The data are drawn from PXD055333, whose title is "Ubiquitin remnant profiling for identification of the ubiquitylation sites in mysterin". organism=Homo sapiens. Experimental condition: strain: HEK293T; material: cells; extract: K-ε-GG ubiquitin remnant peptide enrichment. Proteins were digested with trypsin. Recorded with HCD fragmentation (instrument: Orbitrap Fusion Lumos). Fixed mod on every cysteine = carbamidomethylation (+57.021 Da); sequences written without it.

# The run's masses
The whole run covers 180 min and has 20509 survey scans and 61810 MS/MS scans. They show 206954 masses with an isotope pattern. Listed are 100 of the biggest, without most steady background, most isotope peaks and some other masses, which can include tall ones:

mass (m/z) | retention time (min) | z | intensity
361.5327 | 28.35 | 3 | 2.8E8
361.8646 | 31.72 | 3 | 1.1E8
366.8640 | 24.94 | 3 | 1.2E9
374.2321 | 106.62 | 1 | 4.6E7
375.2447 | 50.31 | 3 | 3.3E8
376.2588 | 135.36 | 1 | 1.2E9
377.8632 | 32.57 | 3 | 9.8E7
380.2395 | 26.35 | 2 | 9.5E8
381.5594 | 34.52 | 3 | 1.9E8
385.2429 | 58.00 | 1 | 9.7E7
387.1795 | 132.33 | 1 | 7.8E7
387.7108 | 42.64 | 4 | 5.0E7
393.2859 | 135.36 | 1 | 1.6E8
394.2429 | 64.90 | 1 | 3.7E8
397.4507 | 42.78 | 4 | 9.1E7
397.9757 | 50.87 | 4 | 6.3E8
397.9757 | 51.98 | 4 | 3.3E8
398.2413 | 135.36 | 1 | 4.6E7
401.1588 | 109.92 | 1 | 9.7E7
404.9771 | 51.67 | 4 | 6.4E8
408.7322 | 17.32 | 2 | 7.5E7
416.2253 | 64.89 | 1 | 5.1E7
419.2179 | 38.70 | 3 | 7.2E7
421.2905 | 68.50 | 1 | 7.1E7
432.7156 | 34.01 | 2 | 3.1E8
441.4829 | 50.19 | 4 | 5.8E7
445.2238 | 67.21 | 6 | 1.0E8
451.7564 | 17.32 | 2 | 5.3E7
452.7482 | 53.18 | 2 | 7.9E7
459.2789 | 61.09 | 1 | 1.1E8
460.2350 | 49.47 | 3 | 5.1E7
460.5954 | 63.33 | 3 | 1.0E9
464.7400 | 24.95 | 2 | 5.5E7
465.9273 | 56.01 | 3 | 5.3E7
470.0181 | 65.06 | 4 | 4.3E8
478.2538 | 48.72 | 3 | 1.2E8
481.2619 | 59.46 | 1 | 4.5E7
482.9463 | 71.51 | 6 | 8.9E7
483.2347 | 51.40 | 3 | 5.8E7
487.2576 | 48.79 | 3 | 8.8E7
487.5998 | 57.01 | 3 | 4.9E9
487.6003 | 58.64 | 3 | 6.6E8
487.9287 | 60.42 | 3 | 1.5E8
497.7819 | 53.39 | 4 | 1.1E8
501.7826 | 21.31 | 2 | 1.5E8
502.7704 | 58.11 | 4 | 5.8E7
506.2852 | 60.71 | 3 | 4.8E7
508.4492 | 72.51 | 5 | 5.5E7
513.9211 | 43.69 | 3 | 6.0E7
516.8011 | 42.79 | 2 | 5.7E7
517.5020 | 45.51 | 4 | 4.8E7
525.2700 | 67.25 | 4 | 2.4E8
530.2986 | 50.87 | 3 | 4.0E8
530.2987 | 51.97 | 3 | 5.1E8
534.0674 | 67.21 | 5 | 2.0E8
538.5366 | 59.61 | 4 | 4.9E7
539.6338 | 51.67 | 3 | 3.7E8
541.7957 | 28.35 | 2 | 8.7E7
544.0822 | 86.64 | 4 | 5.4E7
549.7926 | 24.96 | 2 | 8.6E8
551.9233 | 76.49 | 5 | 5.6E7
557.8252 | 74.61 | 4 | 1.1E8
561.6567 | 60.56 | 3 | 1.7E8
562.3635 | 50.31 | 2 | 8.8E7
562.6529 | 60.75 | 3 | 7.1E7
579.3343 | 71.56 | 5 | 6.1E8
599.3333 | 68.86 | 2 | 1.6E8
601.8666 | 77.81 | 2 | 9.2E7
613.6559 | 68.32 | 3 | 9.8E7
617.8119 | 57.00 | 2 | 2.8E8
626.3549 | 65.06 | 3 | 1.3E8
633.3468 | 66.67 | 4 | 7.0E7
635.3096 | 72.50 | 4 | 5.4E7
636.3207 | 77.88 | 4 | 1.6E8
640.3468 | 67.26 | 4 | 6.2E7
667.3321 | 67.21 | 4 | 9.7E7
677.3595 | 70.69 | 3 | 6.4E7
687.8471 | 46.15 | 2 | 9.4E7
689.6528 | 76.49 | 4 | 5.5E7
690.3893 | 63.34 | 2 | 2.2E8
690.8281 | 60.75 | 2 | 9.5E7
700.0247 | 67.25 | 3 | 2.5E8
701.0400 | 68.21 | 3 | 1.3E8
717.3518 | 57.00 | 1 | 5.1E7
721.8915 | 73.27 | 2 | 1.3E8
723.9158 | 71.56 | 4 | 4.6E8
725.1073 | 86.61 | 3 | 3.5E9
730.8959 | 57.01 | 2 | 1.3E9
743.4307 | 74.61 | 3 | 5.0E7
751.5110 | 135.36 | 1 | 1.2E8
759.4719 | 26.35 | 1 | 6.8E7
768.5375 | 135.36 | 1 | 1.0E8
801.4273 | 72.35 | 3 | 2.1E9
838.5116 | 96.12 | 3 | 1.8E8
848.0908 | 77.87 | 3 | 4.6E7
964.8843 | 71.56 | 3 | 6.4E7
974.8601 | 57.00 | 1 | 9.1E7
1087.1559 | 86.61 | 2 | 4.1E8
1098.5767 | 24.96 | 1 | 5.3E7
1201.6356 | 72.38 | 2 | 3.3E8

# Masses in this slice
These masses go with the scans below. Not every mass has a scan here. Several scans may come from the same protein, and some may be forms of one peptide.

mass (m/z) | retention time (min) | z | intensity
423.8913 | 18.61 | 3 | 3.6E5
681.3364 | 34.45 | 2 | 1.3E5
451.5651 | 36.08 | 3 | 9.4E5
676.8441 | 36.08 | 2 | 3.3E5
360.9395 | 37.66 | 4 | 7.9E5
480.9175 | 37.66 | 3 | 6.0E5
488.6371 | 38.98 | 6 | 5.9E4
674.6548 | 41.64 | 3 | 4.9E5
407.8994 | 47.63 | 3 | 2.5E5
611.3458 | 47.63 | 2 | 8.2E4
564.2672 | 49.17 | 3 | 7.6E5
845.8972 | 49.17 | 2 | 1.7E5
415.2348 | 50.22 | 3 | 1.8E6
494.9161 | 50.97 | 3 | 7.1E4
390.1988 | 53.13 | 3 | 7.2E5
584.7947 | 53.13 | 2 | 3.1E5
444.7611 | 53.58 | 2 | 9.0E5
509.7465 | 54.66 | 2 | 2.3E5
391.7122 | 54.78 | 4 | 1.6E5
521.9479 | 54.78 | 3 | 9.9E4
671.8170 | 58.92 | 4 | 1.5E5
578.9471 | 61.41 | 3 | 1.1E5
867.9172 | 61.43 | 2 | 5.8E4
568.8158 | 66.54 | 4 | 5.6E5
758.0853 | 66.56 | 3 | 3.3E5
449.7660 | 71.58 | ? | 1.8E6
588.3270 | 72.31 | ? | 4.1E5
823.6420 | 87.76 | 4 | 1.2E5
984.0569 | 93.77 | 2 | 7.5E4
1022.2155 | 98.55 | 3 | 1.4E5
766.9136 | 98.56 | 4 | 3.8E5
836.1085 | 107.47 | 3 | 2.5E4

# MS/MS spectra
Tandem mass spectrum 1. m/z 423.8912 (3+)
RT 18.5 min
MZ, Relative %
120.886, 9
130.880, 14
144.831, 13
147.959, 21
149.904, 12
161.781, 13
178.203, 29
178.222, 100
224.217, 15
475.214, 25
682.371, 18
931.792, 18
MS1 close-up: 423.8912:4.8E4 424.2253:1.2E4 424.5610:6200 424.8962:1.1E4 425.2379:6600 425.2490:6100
Peak annotations: 682.371 -> y5, 475.214 -> b4
Proposed sequence: RTGCIGAK[+114.0429]HR (low, 60%)

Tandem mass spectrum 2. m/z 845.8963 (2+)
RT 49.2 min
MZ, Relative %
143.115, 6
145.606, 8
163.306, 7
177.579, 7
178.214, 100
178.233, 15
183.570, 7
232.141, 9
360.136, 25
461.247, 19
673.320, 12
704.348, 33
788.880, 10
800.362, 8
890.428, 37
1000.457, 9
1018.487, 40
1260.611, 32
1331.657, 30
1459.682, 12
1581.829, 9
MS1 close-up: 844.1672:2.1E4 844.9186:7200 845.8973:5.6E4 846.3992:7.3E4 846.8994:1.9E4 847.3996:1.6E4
Peak annotations: 232.141 -> y2 +GR, 461.247 -> y4 +TQ, 704.348 -> y6 +GW, 890.428 -> y7 +W, 1018.487 -> y8 +Q, 1260.611 -> y9 +K[+114.0429], 1331.657 -> y10 +A, 360.136 -> b3 +CAQ, 673.320 -> b5 +AK[+114.0429], 1459.682 -> b11
Proposed sequence: CAQAK[+114.0429]QWGWTQGR (very high, 99%)

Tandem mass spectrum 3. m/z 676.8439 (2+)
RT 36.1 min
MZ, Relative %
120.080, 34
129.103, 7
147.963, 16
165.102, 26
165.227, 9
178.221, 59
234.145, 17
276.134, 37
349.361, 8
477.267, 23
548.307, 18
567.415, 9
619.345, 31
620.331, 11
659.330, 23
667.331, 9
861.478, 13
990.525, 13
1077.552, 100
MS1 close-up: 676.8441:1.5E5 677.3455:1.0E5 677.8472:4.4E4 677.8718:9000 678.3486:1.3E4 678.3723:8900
Peak annotations: 234.145 -> y2 +SK, 477.267 -> y5 +GSV, 548.307 -> y6 +A, 619.345 -> y7 +A, 861.478 -> y8 +K[+114.0429], 990.525 -> y9 +E, 1077.552 -> y10 +S, 276.134 -> b2 +FQ, 129.103 -> y1-H2O, 120.080 -> immonium F
Proposed sequence: FQSEK[+114.0429]AAGSVSK (very high, 99%)

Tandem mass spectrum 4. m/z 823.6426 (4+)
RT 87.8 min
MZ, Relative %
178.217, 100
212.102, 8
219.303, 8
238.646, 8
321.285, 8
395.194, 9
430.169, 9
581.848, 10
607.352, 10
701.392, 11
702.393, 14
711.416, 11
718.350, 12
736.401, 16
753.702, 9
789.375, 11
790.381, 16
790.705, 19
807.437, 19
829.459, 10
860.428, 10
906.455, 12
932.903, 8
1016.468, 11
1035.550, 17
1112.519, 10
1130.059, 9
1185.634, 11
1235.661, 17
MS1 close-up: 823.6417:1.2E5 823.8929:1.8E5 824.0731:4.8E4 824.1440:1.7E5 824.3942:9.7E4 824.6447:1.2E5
Peak annotations: 607.352 -> y4, 736.401 -> y5 +E, 807.437 -> y6 +A, 1035.550 -> y8 +DL, 1235.661 -> y10 +SL, 906.455 -> y15 2+, 718.350 -> b6, 789.375 -> b7 +A, 395.194 -> b7 2+, 860.428 -> b8 +A, 1016.468 -> b10-H2O
Proposed sequence: DKLTEMAASSQGNFEGNFESLDLAEFAK[+114.0429]K (high, 90%)

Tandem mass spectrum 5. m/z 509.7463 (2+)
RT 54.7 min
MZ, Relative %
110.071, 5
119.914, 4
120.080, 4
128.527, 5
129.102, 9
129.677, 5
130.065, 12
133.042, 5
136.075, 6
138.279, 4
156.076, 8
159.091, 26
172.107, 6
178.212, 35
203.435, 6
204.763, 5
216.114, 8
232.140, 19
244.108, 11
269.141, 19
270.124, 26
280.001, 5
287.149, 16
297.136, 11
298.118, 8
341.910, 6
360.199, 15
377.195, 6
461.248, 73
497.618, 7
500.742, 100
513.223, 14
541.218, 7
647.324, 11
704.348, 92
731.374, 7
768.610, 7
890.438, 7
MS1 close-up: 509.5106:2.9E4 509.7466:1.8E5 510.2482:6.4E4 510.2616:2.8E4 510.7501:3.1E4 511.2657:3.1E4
Against scan 2, this peptide measures about 672.30 Da lighter. The peaks in common include that scan's y2, y4 and y6.
Peak annotations: 232.140 -> y2 +GR, 360.199 -> y3 +Q, 461.248 -> y4 +T, 647.324 -> y5 +W, 704.348 -> y6 +G, 297.136 -> b2-H2O, 298.118 -> b2-NH3, 541.218 -> b4-NH3, 287.149 -> a2, 500.742 -> parent-H2O 2+, 216.114 -> int(WG-CO), 244.108 -> int(WG), 159.091 -> immonium W
Proposed sequence: QWGWTQGR (very high, 99%)

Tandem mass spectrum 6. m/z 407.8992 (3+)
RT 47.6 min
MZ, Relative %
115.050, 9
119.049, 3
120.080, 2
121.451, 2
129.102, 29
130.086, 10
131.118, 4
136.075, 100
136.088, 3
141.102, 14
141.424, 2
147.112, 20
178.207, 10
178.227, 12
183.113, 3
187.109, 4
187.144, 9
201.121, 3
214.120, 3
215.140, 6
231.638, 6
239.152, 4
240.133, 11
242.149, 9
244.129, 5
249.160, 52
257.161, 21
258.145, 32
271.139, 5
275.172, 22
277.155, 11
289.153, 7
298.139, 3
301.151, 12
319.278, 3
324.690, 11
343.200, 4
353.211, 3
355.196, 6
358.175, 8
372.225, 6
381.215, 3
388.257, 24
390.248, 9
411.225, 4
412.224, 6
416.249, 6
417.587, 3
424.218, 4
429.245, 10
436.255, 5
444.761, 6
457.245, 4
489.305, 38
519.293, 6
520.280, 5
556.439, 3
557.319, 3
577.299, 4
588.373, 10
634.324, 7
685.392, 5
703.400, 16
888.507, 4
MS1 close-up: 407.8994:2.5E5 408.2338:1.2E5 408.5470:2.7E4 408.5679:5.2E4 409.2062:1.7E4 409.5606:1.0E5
Peak annotations: 147.112 -> y1 +K, 275.172 -> y2 +Q, 388.257 -> y3 +L, 489.305 -> y4 +T, 588.373 -> y5 +V, 703.400 -> y6 +D, 277.155 -> b2 +YL, 519.293 -> b3 +K[+114.0429], 634.324 -> b4 +D, 129.102 -> y1-H2O, 130.086 -> y1-NH3, 257.161 -> y2-H2O, 258.145 -> y2-NH3, 685.392 -> y6-H2O, 343.200 -> y6-H2O 2+, 249.160 -> a2, 187.144 -> int(TL-CO), 215.140 -> int(TL), 242.149 -> int(LQ), 358.175 -> int(K[+114.0429]D), 457.245 -> int(K[+114.0429]DV), 136.075 -> immonium Y
Proposed sequence: YLK[+114.0429]DVTLQK (very high, 99%)

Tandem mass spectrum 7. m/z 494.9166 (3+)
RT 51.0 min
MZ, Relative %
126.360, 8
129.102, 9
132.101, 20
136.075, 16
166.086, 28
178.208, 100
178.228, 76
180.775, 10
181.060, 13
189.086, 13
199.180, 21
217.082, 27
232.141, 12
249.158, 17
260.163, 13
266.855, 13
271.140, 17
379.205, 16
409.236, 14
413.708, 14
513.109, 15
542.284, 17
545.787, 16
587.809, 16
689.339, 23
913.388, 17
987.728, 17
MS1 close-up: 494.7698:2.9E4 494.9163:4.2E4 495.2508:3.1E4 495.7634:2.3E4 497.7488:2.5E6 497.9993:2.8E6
Peak annotations: no assignments
Proposed sequence: not identified

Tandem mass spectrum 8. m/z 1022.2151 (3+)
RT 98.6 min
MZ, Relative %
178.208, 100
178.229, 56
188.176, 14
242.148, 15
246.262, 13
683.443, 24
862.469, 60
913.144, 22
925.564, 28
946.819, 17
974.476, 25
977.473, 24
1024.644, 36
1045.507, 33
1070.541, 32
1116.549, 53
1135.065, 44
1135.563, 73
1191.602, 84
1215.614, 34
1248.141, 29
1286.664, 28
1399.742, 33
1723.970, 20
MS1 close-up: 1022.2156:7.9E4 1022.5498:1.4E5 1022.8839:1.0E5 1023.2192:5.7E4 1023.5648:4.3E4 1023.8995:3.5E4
Peak annotations: 974.476 -> y8, 1045.507 -> y9 +A, 1116.549 -> y10 +A, 1215.614 -> y11 +V, 1286.664 -> y12 +A, 1399.742 -> y13 +L, 862.469 -> y16 2+ +PQV, 977.473 -> y18 2+ +DD, 1070.541 -> y20 2+ +VS, 1135.065 -> y21 2+ +E, 1191.602 -> y22 2+ +L, 1248.141 -> y23 2+ +L, 913.144 -> y24 3+ +K[+114.0429], 683.443 -> b5, 925.564 -> b7 +LE, 1024.644 -> b8 +V, 1135.563 -> y21 2+ isotope
Proposed sequence: ILTK[+114.0429]LLEVSDDPQVLAVAAHDVGEYVR (very high, 99%)

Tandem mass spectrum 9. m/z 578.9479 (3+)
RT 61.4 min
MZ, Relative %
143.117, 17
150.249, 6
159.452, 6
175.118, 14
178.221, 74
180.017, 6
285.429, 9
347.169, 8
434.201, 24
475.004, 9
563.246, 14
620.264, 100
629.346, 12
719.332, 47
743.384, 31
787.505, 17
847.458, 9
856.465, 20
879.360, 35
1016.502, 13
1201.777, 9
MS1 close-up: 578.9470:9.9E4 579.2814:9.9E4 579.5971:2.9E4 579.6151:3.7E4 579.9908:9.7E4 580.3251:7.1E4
Peak annotations: 175.118 -> y1 +R, 347.169 -> y3 +GD, 434.201 -> y4 +S, 563.246 -> y5 +E, 620.264 -> y6 +G, 719.332 -> y7 +V, 879.360 -> y8 +C, 629.346 -> b4, 743.384 -> b5 +N, 856.465 -> b6 +I, 1016.502 -> b7 +C
Proposed sequence: K[+114.0429]LCLNICVGESGDR (very high, 99%)

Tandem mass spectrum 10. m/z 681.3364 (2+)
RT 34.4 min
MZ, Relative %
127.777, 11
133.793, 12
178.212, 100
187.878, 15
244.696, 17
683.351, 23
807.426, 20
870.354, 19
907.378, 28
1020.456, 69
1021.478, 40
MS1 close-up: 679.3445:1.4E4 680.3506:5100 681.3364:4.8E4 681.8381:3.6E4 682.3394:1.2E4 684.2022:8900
Peak annotations: 907.378 -> y8, 1020.456 -> y9 +L
Proposed sequence: K[+114.0429]VLSGQDTEDR (low, 60%)

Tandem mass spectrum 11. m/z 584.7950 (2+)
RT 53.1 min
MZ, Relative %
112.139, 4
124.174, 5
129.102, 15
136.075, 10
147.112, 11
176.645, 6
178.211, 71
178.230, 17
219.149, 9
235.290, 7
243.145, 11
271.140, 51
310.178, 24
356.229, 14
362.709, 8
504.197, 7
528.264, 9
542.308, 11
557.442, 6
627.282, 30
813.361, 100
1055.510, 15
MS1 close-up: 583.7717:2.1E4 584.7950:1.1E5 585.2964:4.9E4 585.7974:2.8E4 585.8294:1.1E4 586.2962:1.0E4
Peak annotations: 147.112 -> y1 +K, 310.178 -> y2 +Y, 627.282 -> y5 +GME, 813.361 -> y6 +W, 1055.510 -> y7 +K[+114.0429], 356.229 -> b2 +LK[+114.0429], 542.308 -> b3 +W, 129.102 -> y1-H2O, 136.075 -> immonium Y
Proposed sequence: LK[+114.0429]WGMEYK (very high, 99%)

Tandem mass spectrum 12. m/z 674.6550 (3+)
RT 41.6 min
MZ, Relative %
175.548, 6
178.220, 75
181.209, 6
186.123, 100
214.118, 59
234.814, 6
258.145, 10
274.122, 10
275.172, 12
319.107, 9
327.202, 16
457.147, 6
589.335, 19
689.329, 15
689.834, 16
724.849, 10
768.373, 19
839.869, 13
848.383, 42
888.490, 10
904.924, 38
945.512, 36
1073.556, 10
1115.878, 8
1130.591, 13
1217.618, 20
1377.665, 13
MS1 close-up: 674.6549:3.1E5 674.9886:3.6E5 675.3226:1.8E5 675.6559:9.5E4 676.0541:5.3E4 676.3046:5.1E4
Peak annotations: 275.172 -> y2 +QK, 589.335 -> y6, 888.490 -> y8 +GK[+114.0429], 945.512 -> y9 +G, 1130.591 -> y11 +GQ, 1217.618 -> y12 +S, 1377.665 -> y13 +C, 689.329 -> y13 2+, 724.849 -> y14 2+ +A, 768.373 -> y15 2+ +S, 848.383 -> y16 2+ +C, 904.924 -> y17 2+ +L, 214.118 -> b2 +NV, 327.202 -> b3 +L, 258.145 -> y2-NH3, 839.869 -> y16-NH3 2+, 186.123 -> a2, 274.122 -> int(LC), 319.107 -> int(CSA), 689.834 -> y13 2+ isotope
Proposed sequence: NVLCSACSGQGGK[+114.0429]SGAVQK (very high, 99%)

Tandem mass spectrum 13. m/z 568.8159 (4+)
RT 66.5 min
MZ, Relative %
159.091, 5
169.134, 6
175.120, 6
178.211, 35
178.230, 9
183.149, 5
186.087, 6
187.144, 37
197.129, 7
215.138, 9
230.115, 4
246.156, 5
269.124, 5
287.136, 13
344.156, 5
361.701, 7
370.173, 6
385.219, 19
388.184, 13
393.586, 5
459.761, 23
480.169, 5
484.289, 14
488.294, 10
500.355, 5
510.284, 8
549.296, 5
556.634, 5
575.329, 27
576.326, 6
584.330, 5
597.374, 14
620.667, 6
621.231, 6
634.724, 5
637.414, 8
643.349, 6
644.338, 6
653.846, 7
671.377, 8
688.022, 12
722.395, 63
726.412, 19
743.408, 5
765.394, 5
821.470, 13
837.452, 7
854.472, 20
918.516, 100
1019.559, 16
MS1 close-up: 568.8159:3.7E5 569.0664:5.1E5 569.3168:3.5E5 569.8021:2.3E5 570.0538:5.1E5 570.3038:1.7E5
Peak annotations: 175.120 -> y1 +R, 246.156 -> y2 +A, 488.294 -> y3 +K[+114.0429], 575.329 -> y4 +S, 722.395 -> y5 +F, 361.701 -> y5 2+, 821.470 -> y6 +V, 918.516 -> y7 +P, 459.761 -> y7 2+, 1019.559 -> y8 +T, 510.284 -> y8 2+, 385.219 -> b3 +AAK[+114.0429], 484.289 -> b4 +V, 597.374 -> b5 +L, 726.412 -> b6 +E, 854.472 -> b7 +Q, 644.338 -> y11-H2O 2+, 837.452 -> b7-NH3, 169.134 -> int(PV-CO), 186.087 -> int(GQ), 187.144 -> int(LT-CO), 197.129 -> int(PV), 215.138 -> int(LT), 230.115 -> int(QT), 269.124 -> int(TGQ-H2O), 287.136 -> int(TGQ), 388.184 -> int(TGQT)
Proposed sequence: AAK[+114.0429]VLEQLTGQTPVFSK[+114.0429]AR (high, 90%)

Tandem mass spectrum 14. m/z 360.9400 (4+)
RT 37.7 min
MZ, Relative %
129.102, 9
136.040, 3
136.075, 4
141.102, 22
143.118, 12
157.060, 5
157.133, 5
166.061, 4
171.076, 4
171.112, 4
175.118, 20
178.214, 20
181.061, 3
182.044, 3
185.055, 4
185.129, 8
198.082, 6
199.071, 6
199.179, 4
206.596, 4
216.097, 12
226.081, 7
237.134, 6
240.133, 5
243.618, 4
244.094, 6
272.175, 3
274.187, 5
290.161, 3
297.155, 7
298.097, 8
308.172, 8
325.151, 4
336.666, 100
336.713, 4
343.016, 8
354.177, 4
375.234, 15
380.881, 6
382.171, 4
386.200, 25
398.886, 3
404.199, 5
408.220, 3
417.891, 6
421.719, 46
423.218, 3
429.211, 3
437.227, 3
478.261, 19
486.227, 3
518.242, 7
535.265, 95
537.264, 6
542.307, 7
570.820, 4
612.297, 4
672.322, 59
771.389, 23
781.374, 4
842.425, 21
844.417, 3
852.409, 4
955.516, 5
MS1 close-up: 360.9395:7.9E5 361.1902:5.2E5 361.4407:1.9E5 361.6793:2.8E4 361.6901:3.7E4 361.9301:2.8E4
Peak annotations: 175.118 -> y1 +R, 274.187 -> y2 +V, 375.234 -> y3 +T, 535.265 -> y4 +C, 672.322 -> y5 +H, 336.666 -> y5 2+, 771.389 -> y6 +V, 386.200 -> y6 2+, 842.425 -> y7 +A, 421.719 -> y7 2+, 955.516 -> y8 +I, 478.261 -> y8 2+, 244.094 -> b2 +NE, 486.227 -> b3 +K[+114.0429], 243.618 -> b3 2+, 518.242 -> y4-NH3, 226.081 -> b2-H2O, 216.097 -> a2, 143.118 -> int(AV-CO), 157.133 -> int(IA-CO), 171.112 -> int(AV), 185.129 -> int(IA), 237.134 -> int(VH), 298.097 -> int(HC), 308.172 -> int(AVH)
Proposed sequence: NEK[+114.0429]IAVHCTVR (very high, 99%)

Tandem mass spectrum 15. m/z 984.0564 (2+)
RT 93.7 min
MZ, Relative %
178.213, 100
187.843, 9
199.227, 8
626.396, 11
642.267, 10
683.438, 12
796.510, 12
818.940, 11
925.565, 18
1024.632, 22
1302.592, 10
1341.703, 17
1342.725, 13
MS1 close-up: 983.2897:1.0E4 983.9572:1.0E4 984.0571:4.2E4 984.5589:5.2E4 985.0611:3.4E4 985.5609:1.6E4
Relative to scan 8, the neutral mass is about 1097.53 Da lighter. Shared peaks include scan 8's b5, b7 and b8.
Peak annotations: 683.438 -> b5, 925.565 -> b7 +LE, 1024.632 -> b8 +V, 1341.703 -> b11 +SDD
Proposed sequence: ILTK[+114.0429]LLEVSDDPQVLAV (high, 90%)

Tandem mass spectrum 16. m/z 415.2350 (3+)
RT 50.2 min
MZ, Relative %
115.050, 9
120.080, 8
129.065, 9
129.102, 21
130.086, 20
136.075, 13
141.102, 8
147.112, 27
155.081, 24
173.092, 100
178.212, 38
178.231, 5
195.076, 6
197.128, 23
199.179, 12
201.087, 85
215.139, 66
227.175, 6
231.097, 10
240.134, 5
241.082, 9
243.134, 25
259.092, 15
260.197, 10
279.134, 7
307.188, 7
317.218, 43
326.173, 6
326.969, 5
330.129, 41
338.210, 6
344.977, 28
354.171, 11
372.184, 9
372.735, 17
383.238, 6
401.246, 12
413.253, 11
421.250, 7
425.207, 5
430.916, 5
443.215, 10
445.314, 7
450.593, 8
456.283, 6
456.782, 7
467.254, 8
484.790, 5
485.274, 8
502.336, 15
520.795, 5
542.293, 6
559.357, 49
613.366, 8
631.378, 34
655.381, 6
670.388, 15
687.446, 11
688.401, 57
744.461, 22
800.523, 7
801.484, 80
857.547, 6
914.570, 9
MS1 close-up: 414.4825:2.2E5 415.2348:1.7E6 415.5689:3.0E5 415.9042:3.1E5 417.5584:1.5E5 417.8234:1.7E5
Peak annotations: 147.112 -> y1 +K, 260.197 -> y2 +L, 317.218 -> y3 +G, 559.357 -> y4 +K[+114.0429], 688.401 -> y5 +E, 801.484 -> y6 +L, 401.246 -> y6 2+, 914.570 -> y7 +I, 201.087 -> b2 +AE, 330.129 -> b3 +E, 443.215 -> b4 +I, 129.102 -> y1-H2O, 130.086 -> y1-NH3, 670.388 -> y5-H2O, 425.207 -> b4-H2O, 173.092 -> a2, 199.179 -> int(IL-CO), 215.139 -> int(EI-CO), 227.175 -> int(IL), 231.097 -> int(EE-CO), 241.082 -> int(EE-H2O), 243.134 -> int(EI), 259.092 -> int(EE), 413.253 -> int(K[+114.0429]GL), 485.274 -> int(LEK[+114.0429]), 542.293 -> int(LEK[+114.0429]G)
Proposed sequence: AEEILEK[+114.0429]GLK (very high, 99%)

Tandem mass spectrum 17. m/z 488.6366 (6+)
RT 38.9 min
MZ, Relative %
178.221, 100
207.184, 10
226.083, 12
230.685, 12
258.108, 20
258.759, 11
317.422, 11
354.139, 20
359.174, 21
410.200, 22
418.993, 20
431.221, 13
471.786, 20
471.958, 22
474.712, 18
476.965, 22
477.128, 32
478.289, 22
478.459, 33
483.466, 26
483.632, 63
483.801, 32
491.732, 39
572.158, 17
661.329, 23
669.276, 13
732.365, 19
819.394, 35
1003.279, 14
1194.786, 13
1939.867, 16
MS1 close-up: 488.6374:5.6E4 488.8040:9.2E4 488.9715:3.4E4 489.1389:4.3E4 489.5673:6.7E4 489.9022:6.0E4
Peak annotations: no assignments
Proposed sequence: unidentified

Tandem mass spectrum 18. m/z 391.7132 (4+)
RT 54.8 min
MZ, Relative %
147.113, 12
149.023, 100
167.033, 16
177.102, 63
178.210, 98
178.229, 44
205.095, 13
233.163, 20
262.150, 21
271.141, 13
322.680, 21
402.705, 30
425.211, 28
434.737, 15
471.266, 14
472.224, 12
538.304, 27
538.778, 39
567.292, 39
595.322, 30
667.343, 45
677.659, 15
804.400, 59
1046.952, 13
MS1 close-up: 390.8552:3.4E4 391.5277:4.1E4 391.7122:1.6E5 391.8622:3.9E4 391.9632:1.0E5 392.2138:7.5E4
Peak annotations: 262.150 -> y2 +SR, 425.211 -> y3 +Y, 538.304 -> y4 +L, 667.343 -> y5 +E, 804.400 -> y6 +H, 402.705 -> y6 2+, 567.292 -> y8 2+ +SK[+114.0429]
Proposed sequence: LGFISK[+114.0429]HELYSR (very high, 99%)

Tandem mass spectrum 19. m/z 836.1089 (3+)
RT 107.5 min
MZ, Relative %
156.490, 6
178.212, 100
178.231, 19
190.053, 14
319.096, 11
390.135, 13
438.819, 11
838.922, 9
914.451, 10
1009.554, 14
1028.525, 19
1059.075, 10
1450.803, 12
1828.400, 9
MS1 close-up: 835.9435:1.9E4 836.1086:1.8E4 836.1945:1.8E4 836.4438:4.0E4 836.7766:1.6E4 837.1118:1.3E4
Peak annotations: 1009.554 -> y16 2+, 190.053 -> b1 +[+42.0106]-M[+15.9949], 319.096 -> b2 +E, 390.135 -> b3 +A
Proposed sequence: [+42.0106]-M[+15.9949]EAVLNELVSVEDLLKFEK[+114.0429]K (very low, 30%); or [+42.0106]-M[+15.9949]EAVLNELVSVEDLLK[+114.0429]FEKK (very low, 25%)
These differ only in where the modification sits.

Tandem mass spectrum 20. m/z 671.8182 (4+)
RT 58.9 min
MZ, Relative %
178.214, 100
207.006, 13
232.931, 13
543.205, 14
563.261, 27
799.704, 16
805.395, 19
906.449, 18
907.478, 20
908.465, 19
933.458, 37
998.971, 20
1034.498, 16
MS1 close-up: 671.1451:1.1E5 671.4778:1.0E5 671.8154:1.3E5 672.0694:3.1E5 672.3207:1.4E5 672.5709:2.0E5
Peak annotations: 563.261 -> y4, 805.395 -> y5 +K[+114.0429], 933.458 -> y6 +Q, 998.971 -> y16 2+, 1034.498 -> y17 2+ +A, 799.704 -> y21 3+
Proposed sequence: GVMGGQSAGPQHTEAETIQK[+114.0429]LCDR (high, 90%)

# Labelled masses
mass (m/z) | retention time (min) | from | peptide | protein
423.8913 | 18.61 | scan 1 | RTGCIGAK[+114.0429]HR (uncertain) | RPL11, if the peptide is right
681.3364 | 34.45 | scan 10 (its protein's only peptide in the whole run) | K[+114.0429]VLSGQDTEDR (uncertain) | SFT2D2, if the peptide is right (rests on one peptide)
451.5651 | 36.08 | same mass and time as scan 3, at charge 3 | FQSEK[+114.0429]AAGSVSK | FIS1
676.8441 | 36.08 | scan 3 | FQSEK[+114.0429]AAGSVSK | FIS1
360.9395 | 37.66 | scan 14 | NEK[+114.0429]IAVHCTVR | RPL11
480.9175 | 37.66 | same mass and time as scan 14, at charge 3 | NEK[+114.0429]IAVHCTVR | RPL11
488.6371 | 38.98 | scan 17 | unknown | -
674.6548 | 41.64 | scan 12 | NVLCSACSGQGGK[+114.0429]SGAVQK | DNAJA2
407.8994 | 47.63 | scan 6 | YLK[+114.0429]DVTLQK | RPL17
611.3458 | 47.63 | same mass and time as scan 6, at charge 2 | YLK[+114.0429]DVTLQK | RPL17
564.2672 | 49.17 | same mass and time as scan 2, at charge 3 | CAQAK[+114.0429]QWGWTQGR | RPL17
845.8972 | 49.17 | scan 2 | CAQAK[+114.0429]QWGWTQGR | RPL17
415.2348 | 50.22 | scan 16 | AEEILEK[+114.0429]GLK | RPL11
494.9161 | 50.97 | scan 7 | unknown | -
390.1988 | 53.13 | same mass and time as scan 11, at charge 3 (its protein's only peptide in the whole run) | LK[+114.0429]WGMEYK | SNRPF (rests on one peptide)
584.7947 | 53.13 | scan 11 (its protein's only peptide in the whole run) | LK[+114.0429]WGMEYK | SNRPF (rests on one peptide)
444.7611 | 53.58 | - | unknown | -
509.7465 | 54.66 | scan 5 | QWGWTQGR | RPL17
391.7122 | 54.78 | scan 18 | LGFISK[+114.0429]HELYSR | USO1
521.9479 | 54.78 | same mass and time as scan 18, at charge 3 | LGFISK[+114.0429]HELYSR | USO1
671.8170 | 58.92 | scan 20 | GVMGGQSAGPQHTEAETIQK[+114.0429]LCDR | USO1
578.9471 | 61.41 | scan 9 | K[+114.0429]LCLNICVGESGDR | RPL11
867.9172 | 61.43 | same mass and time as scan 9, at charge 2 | K[+114.0429]LCLNICVGESGDR | RPL11
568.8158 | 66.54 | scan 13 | AAK[+114.0429]VLEQLTGQTPVFSK[+114.0429]AR | RPL11
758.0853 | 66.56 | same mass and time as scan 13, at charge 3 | AAK[+114.0429]VLEQLTGQTPVFSK[+114.0429]AR | RPL11
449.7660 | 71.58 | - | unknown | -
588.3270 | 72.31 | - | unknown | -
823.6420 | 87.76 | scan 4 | DKLTEMAASSQGNFEGNFESLDLAEFAK[+114.0429]K | FUNDC2
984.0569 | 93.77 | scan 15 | ILTK[+114.0429]LLEVSDDPQVLAV | ATP6V1H
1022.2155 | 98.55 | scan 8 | ILTK[+114.0429]LLEVSDDPQVLAVAAHDVGEYVR | ATP6V1H
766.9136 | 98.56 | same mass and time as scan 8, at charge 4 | ILTK[+114.0429]LLEVSDDPQVLAVAAHDVGEYVR | ATP6V1H
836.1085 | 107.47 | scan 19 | [+42.0106]-M[+15.9949]EAVLNELVSVEDLLKFEK[+114.0429]K (only a guess) | FIS1, if the peptide is right

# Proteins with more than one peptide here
- Scans 2, 5 and 6: 3 peptides of Large ribosomal subunit protein uL22 (RPL17, P18621). These scans cover residues 47-55 and 70-82 of its 184 residues.
- Scans 8 and 15: 2 peptides of V-type proton ATPase subunit H (ATP6V1H, Q9UI12). These scans cover residues 393-419 of its 483 residues.
- Scans 9, 13, 14 and 16: 4 peptides of Large ribosomal subunit protein uL5 (RPL11, P62913). These scans cover residues 19-32, 36-54, 65-75 and 79-88 of its 178 residues. Scan 1 may belong here too.
- Scans 18 and 20: 2 peptides of General vesicular transport factor p115 (USO1, O60763). These scans cover residues 6-29 and 581-592 of its 962 residues.